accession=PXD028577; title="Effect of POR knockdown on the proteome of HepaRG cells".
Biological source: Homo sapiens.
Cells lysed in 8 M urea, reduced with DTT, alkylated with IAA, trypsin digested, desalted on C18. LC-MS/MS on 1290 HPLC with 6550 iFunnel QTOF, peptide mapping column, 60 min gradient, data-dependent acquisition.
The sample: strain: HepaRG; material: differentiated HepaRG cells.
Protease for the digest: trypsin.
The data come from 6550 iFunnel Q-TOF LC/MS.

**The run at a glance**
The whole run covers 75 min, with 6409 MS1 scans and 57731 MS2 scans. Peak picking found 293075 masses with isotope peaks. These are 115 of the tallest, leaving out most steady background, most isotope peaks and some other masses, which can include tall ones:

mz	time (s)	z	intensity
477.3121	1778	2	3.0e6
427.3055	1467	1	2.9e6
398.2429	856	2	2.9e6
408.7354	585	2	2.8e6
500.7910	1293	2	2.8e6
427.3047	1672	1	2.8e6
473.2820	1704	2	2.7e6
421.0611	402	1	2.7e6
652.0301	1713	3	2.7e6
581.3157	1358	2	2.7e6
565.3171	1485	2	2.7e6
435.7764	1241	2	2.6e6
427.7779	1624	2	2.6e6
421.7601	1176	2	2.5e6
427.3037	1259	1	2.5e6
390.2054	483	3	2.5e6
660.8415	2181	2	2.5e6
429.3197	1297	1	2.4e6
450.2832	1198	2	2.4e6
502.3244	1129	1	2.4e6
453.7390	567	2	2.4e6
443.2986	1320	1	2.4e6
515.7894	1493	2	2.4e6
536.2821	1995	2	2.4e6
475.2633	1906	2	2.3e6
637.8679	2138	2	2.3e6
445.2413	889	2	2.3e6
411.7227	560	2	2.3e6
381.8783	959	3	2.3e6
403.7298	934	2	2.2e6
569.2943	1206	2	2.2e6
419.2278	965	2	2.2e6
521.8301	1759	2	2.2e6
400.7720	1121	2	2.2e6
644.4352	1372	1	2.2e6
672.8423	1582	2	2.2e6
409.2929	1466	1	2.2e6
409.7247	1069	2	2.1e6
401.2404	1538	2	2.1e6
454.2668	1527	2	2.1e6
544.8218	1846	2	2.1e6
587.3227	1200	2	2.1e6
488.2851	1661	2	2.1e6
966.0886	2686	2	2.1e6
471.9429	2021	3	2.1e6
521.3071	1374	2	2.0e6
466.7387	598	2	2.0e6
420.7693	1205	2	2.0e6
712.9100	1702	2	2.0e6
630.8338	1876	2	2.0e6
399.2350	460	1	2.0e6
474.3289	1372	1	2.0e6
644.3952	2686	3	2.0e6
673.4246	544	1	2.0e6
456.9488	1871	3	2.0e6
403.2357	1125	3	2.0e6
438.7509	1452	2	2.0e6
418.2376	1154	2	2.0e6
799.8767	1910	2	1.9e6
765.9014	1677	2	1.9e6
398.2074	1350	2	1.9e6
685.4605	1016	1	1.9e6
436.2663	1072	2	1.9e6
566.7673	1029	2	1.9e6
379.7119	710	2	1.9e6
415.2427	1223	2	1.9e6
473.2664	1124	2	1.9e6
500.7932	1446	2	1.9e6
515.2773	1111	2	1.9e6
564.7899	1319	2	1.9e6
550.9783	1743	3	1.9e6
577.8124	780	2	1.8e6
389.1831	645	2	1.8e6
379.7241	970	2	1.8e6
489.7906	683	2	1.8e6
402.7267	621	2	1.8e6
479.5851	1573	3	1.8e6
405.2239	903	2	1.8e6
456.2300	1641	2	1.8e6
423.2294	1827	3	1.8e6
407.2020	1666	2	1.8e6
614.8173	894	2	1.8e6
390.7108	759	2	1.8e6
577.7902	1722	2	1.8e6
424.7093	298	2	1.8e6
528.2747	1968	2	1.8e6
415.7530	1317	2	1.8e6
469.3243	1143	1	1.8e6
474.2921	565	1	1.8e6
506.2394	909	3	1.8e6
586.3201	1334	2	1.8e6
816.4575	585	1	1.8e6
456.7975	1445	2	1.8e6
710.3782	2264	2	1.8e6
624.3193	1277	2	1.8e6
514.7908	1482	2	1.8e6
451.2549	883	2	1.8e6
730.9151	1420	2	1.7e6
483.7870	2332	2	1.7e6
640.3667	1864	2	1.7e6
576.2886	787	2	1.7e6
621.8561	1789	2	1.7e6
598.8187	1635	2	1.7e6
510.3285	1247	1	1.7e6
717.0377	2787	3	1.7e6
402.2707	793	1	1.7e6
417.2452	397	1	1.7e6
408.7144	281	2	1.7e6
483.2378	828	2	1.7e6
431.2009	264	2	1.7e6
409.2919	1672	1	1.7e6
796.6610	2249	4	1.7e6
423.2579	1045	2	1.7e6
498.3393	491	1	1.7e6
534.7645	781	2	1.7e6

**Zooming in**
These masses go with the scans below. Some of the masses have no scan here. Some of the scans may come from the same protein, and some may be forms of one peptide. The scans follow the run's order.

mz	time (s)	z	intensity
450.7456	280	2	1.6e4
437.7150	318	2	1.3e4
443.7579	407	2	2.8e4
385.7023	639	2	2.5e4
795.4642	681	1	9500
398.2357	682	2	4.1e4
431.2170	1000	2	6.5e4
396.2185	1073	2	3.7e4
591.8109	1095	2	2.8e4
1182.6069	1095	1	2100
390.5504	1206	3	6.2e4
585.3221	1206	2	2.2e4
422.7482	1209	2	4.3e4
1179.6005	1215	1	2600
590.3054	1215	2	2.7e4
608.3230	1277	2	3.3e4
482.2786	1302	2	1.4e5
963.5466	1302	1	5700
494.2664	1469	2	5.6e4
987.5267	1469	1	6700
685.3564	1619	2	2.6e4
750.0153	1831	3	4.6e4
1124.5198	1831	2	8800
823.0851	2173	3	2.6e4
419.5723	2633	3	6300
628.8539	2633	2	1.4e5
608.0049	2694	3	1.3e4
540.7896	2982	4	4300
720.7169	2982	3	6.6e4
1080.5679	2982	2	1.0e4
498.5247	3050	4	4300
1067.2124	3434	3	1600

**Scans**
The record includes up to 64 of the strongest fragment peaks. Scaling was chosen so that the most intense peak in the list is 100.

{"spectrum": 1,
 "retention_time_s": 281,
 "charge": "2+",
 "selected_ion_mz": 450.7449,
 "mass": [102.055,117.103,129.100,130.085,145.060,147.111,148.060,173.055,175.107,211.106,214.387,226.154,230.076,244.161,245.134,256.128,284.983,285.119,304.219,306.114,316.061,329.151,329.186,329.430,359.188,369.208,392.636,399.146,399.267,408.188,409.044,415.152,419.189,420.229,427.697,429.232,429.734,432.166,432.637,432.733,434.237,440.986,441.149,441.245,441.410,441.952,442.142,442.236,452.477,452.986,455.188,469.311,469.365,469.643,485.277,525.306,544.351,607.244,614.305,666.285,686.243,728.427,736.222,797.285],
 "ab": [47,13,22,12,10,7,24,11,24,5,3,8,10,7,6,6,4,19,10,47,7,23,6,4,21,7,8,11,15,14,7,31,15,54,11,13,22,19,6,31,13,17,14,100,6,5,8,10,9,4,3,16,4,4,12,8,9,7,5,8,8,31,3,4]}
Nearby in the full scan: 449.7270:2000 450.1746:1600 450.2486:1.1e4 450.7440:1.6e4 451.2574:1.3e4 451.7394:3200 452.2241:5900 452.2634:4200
Best candidate: [Carbamyl]-EGTTPKPK (confidence 35%); else something else (confidence 65%)
Annotation: y1 147.11; y2 244.16; y4 469.31; y7 728.43; b1 173.06; b2 230.08; b4 432.17; y1-H2O 129.10; y1-NH3 130.09; y2-H2O 226.15; a1 145.06; E immonium 102.06

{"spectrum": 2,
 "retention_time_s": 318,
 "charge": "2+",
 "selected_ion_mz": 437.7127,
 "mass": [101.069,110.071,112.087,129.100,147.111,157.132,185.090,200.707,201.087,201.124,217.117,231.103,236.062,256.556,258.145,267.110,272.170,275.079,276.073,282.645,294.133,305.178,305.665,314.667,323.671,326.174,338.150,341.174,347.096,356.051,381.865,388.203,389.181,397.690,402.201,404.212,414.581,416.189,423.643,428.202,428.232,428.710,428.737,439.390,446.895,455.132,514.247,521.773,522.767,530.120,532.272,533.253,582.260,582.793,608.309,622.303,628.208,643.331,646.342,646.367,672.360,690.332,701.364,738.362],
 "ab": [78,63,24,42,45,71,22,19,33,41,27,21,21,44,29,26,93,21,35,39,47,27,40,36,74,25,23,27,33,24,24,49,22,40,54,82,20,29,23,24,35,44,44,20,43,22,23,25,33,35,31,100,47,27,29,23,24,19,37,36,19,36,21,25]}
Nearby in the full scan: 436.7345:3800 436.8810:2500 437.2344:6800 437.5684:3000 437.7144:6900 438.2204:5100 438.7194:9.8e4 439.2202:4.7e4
Best candidate: HEASGFAR (confidence 80%); else something else (confidence 20%)
Annotation: y6 608.31; b2 267.11; b3 338.15; y4-NH3++ 217.12; parent-H2O++ 428.71; H immonium 110.07; R-NH3 immonium 112.09

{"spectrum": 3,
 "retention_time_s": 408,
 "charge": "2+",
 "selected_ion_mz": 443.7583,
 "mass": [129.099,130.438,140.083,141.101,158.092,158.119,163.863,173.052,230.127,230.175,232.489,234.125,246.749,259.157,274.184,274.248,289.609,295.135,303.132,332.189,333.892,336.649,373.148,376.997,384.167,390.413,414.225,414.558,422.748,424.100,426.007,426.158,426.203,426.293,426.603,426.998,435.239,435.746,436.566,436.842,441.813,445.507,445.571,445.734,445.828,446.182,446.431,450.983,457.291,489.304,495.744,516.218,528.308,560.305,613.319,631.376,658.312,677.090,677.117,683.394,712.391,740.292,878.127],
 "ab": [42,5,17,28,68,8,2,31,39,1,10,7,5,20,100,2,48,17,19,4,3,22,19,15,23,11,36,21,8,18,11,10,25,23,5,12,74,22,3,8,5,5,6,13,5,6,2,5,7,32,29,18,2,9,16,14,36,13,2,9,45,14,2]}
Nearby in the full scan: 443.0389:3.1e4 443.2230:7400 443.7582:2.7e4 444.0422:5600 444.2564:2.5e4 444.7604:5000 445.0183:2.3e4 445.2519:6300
Best candidate: no confident match

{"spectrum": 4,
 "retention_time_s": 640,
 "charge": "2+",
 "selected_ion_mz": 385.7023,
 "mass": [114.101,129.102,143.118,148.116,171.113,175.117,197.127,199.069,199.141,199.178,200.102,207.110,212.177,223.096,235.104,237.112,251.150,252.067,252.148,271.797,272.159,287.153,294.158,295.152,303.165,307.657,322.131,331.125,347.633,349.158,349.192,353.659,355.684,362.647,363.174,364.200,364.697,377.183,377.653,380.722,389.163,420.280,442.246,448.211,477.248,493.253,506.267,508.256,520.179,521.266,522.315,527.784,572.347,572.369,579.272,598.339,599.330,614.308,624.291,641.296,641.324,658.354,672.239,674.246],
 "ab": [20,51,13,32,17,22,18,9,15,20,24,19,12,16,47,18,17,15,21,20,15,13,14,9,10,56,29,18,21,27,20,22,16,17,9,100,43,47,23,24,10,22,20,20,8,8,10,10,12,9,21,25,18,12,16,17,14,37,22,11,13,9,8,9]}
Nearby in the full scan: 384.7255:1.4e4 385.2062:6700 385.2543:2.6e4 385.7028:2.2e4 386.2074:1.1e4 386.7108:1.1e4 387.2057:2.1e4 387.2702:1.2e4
Best candidate: unknown

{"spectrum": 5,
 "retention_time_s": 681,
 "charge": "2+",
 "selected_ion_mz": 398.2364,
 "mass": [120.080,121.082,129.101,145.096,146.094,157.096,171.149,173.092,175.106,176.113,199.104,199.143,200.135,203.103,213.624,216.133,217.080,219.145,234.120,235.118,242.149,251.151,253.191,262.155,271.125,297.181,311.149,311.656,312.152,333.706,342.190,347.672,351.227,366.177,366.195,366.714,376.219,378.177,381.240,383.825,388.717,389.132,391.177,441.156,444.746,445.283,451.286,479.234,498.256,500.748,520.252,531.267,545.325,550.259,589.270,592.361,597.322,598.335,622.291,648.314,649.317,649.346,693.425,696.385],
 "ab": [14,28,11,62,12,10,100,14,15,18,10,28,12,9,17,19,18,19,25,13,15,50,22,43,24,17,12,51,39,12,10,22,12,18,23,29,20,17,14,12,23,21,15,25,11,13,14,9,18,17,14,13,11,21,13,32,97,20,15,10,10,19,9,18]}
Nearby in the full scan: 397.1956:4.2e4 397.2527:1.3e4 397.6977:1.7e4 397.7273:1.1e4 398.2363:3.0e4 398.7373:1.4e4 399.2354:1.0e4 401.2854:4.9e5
Best candidate: VVVTYSK (confidence 98%)
Annotation: y4 498.26; y5 597.32; y6 696.39; b2 199.14; b6 649.35; y1-H2O 129.10; y2-H2O 216.13; b4-H2O 381.24; a2 171.15

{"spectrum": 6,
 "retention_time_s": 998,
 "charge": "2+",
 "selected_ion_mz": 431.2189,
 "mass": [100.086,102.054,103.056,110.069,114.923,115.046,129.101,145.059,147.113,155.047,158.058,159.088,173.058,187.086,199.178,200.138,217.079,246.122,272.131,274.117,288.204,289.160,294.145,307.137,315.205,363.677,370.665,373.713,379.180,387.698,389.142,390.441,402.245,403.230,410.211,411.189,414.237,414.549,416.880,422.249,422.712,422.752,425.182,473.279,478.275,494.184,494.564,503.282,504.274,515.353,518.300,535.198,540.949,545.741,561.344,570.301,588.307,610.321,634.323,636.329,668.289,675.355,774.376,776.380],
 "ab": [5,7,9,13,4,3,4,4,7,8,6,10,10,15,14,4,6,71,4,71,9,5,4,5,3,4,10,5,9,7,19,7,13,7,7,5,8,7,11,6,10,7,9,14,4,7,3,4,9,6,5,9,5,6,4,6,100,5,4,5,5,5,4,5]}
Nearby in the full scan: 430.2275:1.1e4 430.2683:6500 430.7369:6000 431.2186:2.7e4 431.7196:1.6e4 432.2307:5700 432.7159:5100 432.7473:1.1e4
Best candidate: SWDAINR (confidence 60%); else something else (confidence 40%)
Annotation: y2 289.16; y3 402.25; y4 473.28; y5 588.31; y6 774.38; y6++ 387.70; b2 274.12; b3 389.14; y2-NH3 272.13; y5-H2O 570.30; y6-NH3++ 379.18; a2 246.12; W immonium 159.09

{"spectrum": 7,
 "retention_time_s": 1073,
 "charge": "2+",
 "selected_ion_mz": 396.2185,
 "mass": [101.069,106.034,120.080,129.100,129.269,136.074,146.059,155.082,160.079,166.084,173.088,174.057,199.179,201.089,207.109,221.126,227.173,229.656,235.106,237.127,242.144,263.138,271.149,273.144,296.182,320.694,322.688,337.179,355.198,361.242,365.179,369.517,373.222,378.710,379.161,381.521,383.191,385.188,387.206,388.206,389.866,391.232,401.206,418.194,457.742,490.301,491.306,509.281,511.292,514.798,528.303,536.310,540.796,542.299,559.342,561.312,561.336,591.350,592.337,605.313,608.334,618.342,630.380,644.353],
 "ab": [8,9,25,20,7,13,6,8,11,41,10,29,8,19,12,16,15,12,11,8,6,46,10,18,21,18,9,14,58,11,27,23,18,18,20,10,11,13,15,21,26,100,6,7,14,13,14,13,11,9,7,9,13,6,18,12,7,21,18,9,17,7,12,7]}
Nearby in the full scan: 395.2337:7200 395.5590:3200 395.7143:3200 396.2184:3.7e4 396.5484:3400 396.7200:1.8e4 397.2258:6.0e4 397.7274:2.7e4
Best candidate: EATVKPF (confidence 95%)
Annotation: y1 166.08; y2 263.14; y3 391.23; y4 490.30; y5 591.35; y5++ 296.18; b2 201.09; b4 401.21; y3-H2O 373.22; y6-H2O++ 322.69; b4-H2O 383.19; b5-H2O 511.29; b6-H2O 608.33; parent-H2O++ 387.21; F immonium 120.08

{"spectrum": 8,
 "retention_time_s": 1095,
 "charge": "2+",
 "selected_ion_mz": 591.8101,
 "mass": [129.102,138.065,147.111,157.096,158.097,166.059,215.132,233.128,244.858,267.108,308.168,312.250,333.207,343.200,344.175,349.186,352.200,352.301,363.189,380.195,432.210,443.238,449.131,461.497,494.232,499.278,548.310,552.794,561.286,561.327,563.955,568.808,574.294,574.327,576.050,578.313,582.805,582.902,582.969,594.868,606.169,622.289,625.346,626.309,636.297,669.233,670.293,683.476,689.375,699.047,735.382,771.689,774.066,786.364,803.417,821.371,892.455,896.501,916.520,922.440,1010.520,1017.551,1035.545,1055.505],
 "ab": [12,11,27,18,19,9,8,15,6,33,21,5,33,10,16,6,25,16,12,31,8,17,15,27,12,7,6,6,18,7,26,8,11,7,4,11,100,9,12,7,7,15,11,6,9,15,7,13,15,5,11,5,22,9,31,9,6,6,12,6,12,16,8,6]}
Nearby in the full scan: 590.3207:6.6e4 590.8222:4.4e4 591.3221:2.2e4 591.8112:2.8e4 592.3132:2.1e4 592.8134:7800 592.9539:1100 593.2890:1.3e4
Best candidate: HELASAQEVAK (confidence 90%)
Annotation: y1 147.11; y5 574.33; y8 803.42; y9 916.52; b2 267.11; b3 380.20; y1-H2O 129.10; a3 352.20; parent-H2O++ 582.81; int(LASA) 343.20

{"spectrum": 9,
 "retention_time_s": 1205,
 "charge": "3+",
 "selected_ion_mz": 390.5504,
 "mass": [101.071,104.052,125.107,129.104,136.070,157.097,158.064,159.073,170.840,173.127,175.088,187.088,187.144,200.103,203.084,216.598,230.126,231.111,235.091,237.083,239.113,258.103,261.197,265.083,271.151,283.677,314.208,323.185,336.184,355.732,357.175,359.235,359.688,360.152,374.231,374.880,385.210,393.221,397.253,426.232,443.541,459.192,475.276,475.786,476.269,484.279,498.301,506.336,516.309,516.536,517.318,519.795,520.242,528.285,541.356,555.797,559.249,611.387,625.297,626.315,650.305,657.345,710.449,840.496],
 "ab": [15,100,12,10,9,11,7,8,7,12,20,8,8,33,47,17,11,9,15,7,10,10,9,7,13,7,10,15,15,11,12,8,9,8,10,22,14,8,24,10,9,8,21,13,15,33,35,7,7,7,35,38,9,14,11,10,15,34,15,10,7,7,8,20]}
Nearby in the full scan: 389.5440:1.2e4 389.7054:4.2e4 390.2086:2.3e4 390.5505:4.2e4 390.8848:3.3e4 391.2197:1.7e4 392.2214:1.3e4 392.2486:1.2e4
Best candidate: MAQEVLTHLK (confidence 99%)
Annotation: y3 397.25; y4 498.30; y5 611.39; y6 710.45; y6++ 355.73; y8++ 484.28; y9++ 519.80; b2 203.08; b5 559.25; y8-H2O++ 475.28; a2 175.09; int(QEV) 357.18; Q immonium 101.07; M immonium 104.05

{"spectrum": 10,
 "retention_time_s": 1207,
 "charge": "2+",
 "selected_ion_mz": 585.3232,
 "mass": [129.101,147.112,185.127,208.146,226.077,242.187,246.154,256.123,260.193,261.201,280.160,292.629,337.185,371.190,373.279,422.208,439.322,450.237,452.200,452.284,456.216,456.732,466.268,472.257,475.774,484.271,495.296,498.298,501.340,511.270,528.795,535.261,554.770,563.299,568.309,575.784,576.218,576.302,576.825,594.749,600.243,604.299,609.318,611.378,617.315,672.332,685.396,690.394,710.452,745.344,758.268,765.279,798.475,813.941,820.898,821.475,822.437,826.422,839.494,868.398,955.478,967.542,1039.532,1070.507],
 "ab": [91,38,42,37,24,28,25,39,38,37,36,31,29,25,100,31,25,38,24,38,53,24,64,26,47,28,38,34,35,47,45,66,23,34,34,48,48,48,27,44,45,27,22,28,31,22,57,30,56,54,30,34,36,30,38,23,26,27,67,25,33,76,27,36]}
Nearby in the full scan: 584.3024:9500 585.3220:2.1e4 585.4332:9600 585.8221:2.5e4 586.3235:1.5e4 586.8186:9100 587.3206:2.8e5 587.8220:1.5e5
Same neutral mass as scan 9, in a different charge state and at about the same time. Shared peaks include scan 9's y4, y5, y6 and y8++.
Best candidate: MAQEVLTHLK (confidence 99%)
Annotation: y1 147.11; y2 260.19; y4 498.30; y5 611.38; y6 710.45; y7 839.49; y8 967.54; y8++ 484.27; b6 672.33; y1-H2O 129.10; y7-H2O 821.48; y8-NH3++ 475.77; parent-H2O++ 576.30

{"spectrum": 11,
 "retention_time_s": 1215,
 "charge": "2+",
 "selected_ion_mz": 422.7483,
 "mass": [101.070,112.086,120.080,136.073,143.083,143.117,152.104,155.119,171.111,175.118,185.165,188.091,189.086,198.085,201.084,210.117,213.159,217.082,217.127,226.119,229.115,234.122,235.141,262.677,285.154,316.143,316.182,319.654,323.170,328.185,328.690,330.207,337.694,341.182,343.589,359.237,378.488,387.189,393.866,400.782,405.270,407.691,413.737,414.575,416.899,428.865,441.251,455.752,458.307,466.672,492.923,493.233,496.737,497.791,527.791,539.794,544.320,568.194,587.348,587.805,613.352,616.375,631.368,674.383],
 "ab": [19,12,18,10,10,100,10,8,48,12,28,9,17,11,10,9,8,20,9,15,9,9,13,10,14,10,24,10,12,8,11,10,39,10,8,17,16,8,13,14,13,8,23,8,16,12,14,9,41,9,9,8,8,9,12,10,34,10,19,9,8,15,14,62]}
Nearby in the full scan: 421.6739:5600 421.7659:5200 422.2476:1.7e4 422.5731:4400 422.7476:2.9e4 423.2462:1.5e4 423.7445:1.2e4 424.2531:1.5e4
Best candidate: GISEVLAR (confidence 99%)
Annotation: y1 175.12; y3 359.24; y4 458.31; y5 587.35; y6 674.38; y6++ 337.69; b2 171.11; b4 387.19; y6-H2O++ 328.69; a2 143.12; parent-H2O++ 413.74; R-NH3 immonium 112.09

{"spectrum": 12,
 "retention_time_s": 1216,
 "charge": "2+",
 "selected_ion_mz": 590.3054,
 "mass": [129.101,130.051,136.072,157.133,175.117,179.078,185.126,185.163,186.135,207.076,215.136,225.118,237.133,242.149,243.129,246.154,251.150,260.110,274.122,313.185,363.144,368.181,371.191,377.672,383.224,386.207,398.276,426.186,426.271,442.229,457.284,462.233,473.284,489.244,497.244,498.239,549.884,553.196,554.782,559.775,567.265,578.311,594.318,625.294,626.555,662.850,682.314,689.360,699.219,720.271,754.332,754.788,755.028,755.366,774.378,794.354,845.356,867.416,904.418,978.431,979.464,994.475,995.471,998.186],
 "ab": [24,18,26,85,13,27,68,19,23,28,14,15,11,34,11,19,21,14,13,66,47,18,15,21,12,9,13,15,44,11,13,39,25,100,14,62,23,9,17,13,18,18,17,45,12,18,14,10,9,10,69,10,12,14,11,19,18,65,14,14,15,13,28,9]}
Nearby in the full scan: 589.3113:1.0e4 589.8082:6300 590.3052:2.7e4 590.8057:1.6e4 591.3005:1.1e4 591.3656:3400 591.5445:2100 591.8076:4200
Best candidate: AIQLEYSEAR (confidence 99%)
Annotation: y1 175.12; y2 246.15; y4 462.23; y5 625.29; y6 754.33; y6++ 377.67; y7 867.42; y8 995.47; y8++ 498.24; y9++ 554.78; b2 185.13; b3 313.19; b4 426.27; a2 157.13; a4 398.28; int(IQ) 242.15; int(QLE) 371.19; Y immonium 136.07

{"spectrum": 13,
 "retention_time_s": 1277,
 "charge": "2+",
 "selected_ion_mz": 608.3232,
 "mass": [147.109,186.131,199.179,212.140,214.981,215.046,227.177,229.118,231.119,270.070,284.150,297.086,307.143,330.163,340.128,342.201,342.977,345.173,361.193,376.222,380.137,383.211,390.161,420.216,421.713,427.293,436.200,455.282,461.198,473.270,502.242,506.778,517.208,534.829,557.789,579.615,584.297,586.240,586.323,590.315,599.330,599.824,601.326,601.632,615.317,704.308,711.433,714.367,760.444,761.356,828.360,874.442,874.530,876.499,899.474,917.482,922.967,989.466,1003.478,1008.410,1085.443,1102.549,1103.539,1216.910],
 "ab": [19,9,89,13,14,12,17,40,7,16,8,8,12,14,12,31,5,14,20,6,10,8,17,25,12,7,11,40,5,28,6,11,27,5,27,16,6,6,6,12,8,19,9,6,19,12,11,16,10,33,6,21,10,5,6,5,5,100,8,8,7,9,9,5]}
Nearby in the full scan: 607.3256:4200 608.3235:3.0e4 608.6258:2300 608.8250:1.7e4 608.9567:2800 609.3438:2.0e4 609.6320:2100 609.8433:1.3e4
Best candidate: LIDLC[Carbamidomethyl]QPTQK (confidence 99%)
Annotation: y3 376.22; y4 473.27; y5 601.33; y6 761.36; y7 874.44; y8 989.47; y9 1102.55; b2 227.18; b3 342.20; b4 455.28; b5 615.32; y5-NH3 584.30; a2 199.18; int(ID) 229.12; int(DLC[Carbamidomethyl]Q) 517.21

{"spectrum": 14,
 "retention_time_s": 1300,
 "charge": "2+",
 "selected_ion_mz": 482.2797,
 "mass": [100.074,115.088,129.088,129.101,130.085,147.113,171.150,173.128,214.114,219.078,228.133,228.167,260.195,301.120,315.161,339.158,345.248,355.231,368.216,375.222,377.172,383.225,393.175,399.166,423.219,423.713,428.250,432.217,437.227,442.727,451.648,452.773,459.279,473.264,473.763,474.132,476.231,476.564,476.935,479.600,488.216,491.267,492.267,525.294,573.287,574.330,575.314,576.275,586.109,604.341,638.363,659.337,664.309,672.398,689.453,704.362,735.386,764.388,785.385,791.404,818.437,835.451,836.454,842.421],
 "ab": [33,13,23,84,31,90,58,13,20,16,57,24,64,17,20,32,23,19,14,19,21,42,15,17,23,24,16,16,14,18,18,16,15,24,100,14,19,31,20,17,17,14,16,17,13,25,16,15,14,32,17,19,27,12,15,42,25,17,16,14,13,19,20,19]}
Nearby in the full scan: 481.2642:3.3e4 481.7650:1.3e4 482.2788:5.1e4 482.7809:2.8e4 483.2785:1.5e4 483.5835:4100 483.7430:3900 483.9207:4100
Best candidate: KGEIFELK (confidence 99%)
Annotation: y1 147.11; y2 260.20; y7 835.45; b3 315.16; b4 428.25; b5 575.31; b6 704.36; y1-H2O 129.10; y1-NH3 130.09; y7-NH3 818.44; parent-H2O++ 473.26; parent-NH3++ 473.76; y7 isotope 836.45

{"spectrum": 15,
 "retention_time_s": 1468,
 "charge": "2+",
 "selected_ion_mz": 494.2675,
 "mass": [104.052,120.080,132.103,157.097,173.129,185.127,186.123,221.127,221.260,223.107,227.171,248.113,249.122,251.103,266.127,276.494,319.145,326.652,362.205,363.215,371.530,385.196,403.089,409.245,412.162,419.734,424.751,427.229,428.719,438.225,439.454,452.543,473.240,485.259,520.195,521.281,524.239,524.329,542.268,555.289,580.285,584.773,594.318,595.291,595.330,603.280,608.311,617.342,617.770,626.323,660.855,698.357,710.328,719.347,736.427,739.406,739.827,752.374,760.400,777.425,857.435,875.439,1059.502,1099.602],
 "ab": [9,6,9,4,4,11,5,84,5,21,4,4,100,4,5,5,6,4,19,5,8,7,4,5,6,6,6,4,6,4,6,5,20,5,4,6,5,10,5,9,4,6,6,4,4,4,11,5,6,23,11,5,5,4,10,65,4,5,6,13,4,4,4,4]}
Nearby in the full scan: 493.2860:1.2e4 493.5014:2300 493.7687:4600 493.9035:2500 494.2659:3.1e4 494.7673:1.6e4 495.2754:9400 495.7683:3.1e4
Best candidate: TFLAQHASL (confidence 99%)
Annotation: y1 132.10; y4 427.23; y5 555.29; y6 626.32; y7 739.41; b2 249.12; b3 362.21; b6 698.36; b7++ 385.20; b8++ 428.72; y6-H2O 608.31; b7-NH3 752.37; a2 221.13; parent-H2O++ 485.26; int(LA) 185.13; F immonium 120.08

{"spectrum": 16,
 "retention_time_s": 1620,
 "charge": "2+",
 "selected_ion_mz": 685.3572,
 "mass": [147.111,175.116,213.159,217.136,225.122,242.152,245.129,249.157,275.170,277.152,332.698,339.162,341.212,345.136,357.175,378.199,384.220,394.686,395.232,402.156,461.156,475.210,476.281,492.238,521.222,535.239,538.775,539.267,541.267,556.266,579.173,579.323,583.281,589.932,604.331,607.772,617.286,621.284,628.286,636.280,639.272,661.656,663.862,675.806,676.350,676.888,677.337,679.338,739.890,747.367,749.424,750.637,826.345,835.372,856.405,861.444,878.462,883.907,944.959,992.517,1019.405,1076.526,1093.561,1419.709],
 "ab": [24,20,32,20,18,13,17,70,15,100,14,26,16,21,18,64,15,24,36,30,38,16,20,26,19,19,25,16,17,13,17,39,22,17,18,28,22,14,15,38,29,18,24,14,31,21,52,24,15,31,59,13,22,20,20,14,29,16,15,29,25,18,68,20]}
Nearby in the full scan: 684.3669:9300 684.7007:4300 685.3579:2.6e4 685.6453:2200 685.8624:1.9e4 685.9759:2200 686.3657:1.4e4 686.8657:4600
Best candidate: YLTNEGIQYLR (confidence 99%)
Annotation: y1 175.12; y4 579.32; y6 749.42; y7 878.46; y8 992.52; y9 1093.56; b2 277.15; b3 378.20; b4 492.24; b5 621.28; y7-NH3 861.44; y9-NH3 1076.53; y9-NH3++ 538.78; b4-NH3 475.21; a2 249.16; parent-H2O++ 676.35; int(TNE) 345.14; int(TNEG) 402.16

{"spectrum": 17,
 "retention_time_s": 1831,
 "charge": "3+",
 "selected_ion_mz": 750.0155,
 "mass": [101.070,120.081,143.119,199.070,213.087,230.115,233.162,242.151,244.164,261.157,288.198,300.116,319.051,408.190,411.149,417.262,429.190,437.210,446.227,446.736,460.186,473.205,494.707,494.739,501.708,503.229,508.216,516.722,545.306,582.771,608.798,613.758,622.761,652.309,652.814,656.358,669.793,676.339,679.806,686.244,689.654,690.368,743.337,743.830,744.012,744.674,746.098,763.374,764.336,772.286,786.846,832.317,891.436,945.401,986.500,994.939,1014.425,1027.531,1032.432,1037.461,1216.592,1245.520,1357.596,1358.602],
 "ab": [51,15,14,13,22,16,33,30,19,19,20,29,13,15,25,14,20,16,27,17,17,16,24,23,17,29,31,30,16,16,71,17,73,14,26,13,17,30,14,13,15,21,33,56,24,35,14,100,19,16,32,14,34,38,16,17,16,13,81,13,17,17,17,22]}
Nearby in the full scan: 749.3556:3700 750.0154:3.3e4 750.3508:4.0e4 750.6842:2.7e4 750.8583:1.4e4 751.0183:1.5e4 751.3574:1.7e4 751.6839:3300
Best candidate: IFC[Carbamidomethyl]C[Carbamidomethyl]HGGLSPDLQSMEQIR (confidence 99%)
Annotation: y2 288.20; y4 545.31; y5 676.34; y6 763.37; y7 891.44; y7++ 446.23; y10 1216.59; y10++ 608.80; y11++ 652.31; b2 261.16; b7 832.32; b8 945.40; b8++ 473.21; b9 1032.43; b9++ 516.72; b11++ 622.76; b12 1357.60; b13++ 743.34; b14++ 786.85; b18++ 1037.46; y7-H2O++ 437.21; y8-H2O 986.50; b9-H2O 1014.43; b11-H2O++ 613.76; a2 233.16; parent-H2O+++ 744.01; int(PD) 213.09; int(LQ) 242.15; int(SPD) 300.12; Q immonium 101.07; F immonium 120.08; b12 isotope 1358.60

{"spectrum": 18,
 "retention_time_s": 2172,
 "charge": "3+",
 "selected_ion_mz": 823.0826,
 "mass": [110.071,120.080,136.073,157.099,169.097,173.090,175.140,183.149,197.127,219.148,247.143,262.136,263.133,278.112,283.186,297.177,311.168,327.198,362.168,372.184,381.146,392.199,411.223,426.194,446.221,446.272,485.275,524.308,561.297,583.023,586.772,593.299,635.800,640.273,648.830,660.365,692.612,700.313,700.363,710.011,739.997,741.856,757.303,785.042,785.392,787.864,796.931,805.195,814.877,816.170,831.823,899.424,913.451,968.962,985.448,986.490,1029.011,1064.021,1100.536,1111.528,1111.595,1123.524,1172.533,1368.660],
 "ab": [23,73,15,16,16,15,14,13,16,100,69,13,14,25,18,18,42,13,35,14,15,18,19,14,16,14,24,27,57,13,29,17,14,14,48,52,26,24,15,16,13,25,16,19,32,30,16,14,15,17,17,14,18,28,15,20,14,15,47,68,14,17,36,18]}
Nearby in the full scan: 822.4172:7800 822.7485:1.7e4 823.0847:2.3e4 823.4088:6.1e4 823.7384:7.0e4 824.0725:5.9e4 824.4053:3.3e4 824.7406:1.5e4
Best candidate: unknown

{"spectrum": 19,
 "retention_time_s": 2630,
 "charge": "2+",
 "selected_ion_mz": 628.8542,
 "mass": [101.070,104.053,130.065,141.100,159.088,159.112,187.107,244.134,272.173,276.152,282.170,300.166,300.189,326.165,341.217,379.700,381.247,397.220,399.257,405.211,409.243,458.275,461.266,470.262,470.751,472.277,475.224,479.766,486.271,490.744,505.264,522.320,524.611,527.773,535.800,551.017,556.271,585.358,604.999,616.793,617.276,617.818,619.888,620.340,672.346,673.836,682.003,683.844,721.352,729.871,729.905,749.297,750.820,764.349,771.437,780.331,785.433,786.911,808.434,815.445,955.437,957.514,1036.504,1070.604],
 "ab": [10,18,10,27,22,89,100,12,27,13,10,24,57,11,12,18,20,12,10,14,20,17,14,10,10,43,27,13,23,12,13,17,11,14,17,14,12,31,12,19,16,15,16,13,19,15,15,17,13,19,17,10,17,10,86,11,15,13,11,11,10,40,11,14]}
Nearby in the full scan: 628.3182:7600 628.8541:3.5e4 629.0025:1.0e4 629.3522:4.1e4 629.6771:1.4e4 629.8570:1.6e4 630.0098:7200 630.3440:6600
Best candidate: SVLWWLPVEK (confidence 99%)
Annotation: y2 276.15; y4 472.28; y5 585.36; y6 771.44; y7 957.51; y8 1070.60; y8++ 535.80; b2 187.11; b3 300.19; b4 486.27; b5 672.35; b6 785.43; y7-H2O++ 470.26; y7-NH3++ 470.75; a2 159.11; a4 458.28; parent-NH3++ 620.34; int(WLP) 397.22

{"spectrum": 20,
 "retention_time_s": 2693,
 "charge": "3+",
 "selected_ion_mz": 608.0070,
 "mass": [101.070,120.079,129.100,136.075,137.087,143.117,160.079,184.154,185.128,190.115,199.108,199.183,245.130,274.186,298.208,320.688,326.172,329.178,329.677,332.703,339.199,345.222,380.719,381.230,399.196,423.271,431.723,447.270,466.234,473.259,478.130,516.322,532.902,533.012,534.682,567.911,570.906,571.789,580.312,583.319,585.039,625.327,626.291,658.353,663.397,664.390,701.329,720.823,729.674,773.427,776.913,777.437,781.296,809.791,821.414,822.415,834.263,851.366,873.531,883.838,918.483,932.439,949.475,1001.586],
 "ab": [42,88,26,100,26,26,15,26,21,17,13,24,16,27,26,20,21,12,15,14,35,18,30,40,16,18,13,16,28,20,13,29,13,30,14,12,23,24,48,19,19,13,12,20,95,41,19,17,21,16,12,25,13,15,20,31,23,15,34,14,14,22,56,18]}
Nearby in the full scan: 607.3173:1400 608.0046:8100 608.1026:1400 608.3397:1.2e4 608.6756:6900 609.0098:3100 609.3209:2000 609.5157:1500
Best candidate: RFVIFPIQYPDIWK (confidence 90%)
Annotation: y5 658.35; y5++ 329.68; y6 821.41; y7 949.48; y9++ 580.31; b4 516.32; b5 663.40; b7 873.53; b8 1001.59; y7-NH3 932.44; y7-H2O++ 466.23; y9-NH3++ 571.79; int(PDI) 326.17; int(PIQ) 339.20; Q immonium 101.07; F immonium 120.08; Y immonium 136.08

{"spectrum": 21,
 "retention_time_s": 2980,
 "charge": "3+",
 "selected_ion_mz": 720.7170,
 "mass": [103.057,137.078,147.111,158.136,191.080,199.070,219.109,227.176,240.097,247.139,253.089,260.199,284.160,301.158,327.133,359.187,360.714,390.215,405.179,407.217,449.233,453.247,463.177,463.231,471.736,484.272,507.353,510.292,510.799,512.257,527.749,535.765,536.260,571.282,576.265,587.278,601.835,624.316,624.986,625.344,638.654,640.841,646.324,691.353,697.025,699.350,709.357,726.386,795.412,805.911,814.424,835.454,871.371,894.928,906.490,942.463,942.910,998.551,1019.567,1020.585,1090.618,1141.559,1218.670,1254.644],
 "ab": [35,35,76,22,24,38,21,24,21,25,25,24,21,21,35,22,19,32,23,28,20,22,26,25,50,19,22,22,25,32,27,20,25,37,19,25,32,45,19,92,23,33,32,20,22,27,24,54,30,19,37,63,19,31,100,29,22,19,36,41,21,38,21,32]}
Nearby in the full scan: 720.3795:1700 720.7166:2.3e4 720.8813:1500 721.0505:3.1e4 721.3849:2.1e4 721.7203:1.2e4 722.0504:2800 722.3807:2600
Best candidate: HLNFLTSEQALADFAELIK (confidence 99%)
Annotation: y1 147.11; y2 260.20; y6++ 360.71; y7 835.45; y8 906.49; y9 1019.57; y9++ 510.29; y10 1090.62; y11 1218.67; b4 512.26; b5 625.34; b6 726.39; b7++ 407.22; b8 942.46; b8++ 471.74; b9++ 535.77; b10 1141.56; b10++ 571.28; b11 1254.64; b6-NH3 709.36; b7-H2O 795.41; int(LI) 227.18; int(DFAE) 463.18

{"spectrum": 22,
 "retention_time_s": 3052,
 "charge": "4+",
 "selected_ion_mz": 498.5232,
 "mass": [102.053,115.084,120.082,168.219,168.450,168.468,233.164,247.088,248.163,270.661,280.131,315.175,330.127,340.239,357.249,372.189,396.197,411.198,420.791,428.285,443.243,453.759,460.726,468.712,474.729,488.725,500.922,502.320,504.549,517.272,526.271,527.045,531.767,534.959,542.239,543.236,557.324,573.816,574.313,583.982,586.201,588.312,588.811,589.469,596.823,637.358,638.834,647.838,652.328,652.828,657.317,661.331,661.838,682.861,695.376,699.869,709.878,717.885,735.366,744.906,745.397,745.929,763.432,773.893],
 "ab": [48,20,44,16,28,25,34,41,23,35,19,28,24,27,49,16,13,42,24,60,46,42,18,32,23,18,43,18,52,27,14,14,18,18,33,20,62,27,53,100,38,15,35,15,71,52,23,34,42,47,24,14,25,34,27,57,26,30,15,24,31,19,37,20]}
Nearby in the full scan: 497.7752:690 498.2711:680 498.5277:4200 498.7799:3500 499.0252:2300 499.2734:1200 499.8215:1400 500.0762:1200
Best candidate: EIFLSQPILLELEAPLK and a calcium ion in place of two protons (+37.947 Da), position not fixed by the fragments (confidence 40%); else something else (confidence 60%)
Annotation: y3 357.25; y4 428.29; y5 557.32; y11++ 637.36; y13++ 744.91; b3-H2O 372.19; a1 102.05; F immonium 120.08

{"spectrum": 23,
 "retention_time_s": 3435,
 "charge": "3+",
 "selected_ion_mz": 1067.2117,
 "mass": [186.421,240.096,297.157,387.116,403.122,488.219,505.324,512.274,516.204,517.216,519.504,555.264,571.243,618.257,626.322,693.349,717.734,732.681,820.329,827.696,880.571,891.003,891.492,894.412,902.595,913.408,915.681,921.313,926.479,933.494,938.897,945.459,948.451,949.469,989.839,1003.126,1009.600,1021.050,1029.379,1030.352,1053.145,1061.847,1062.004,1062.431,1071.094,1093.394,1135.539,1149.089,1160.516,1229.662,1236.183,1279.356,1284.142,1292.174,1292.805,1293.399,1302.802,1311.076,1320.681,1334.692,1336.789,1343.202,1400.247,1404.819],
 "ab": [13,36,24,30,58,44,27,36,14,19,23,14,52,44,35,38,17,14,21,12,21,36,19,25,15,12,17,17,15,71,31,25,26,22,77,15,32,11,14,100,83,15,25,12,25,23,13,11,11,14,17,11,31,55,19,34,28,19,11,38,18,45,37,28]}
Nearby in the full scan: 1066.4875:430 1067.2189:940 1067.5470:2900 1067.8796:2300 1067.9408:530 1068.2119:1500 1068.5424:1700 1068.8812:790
Best candidate: C[Pyro-carbamidomethyl]STAITNSLQTMQQDMIDGLKPLLPVSVR (confidence 35%); else something else (confidence 65%)
Annotation: y8 880.57; y16++ 891.00; y19++ 1071.09; y23++ 1292.17; b4 403.12; b5 516.20; b11 1160.52; b9-H2O 913.41

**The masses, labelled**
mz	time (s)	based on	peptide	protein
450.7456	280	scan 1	[Carbamyl]-EGTTPKPK (only a guess)	RPL37, if the peptide is right
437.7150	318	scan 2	HEASGFAR (uncertain)	RBM17, if the peptide is right
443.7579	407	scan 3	no label	-
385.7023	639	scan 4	no label	-
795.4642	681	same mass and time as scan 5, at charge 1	VVVTYSK	IGF2R
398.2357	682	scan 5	VVVTYSK	IGF2R
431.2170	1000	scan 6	SWDAINR (uncertain)	PRCP, if the peptide is right
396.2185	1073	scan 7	EATVKPF	SUMF2
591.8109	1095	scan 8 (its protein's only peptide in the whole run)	HELASAQEVAK	CEP164 (rests on one peptide)
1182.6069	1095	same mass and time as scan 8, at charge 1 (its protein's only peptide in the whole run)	HELASAQEVAK	CEP164 (rests on one peptide)
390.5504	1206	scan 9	MAQEVLTHLK	XPO1
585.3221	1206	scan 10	MAQEVLTHLK	XPO1
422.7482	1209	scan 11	GISEVLAR	MFN2
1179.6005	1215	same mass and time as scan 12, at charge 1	AIQLEYSEAR	PSMD3
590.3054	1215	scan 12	AIQLEYSEAR	PSMD3
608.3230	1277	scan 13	LIDLC[Carbamidomethyl]QPTQK	SMC1A
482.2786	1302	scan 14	KGEIFELK	AP2B1 (or a close relative)
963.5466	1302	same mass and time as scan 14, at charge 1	KGEIFELK	AP2B1 (or a close relative)
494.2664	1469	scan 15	TFLAQHASL	ENY2
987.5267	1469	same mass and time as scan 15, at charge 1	TFLAQHASL	ENY2
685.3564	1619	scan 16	YLTNEGIQYLR	RPS10
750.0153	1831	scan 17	IFC[Carbamidomethyl]C[Carbamidomethyl]HGGLSPDLQSMEQIR	PPP1CB (or a close relative)
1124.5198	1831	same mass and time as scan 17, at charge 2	IFC[Carbamidomethyl]C[Carbamidomethyl]HGGLSPDLQSMEQIR	PPP1CB (or a close relative)
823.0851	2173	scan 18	no label	-
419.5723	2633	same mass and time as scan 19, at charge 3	SVLWWLPVEK	SUMF2
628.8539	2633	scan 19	SVLWWLPVEK	SUMF2
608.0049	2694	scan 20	RFVIFPIQYPDIWK	RRM2B
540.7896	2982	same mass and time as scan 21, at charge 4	HLNFLTSEQALADFAELIK	PRCP
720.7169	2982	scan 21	HLNFLTSEQALADFAELIK	PRCP
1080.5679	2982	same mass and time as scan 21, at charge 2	HLNFLTSEQALADFAELIK	PRCP
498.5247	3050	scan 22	EIFLSQPILLELEAPLK, carrying a calcium ion in place of two protons (+37.947 Da) at an undetermined site (only a guess)	PPP1CB (or a close relative), if the peptide is right
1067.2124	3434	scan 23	C[Pyro-carbamidomethyl]STAITNSLQTMQQDMIDGLKPLLPVSVR (only a guess)	MFN2, if the peptide is right

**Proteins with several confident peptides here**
- Scans 7 and 19: 2 peptides of Inactive C-alpha-formylglycine-generating enzyme 2 (SUMF2, Q8NBJ7). These scans cover residues 56-62 and 114-123 of its 301 residues.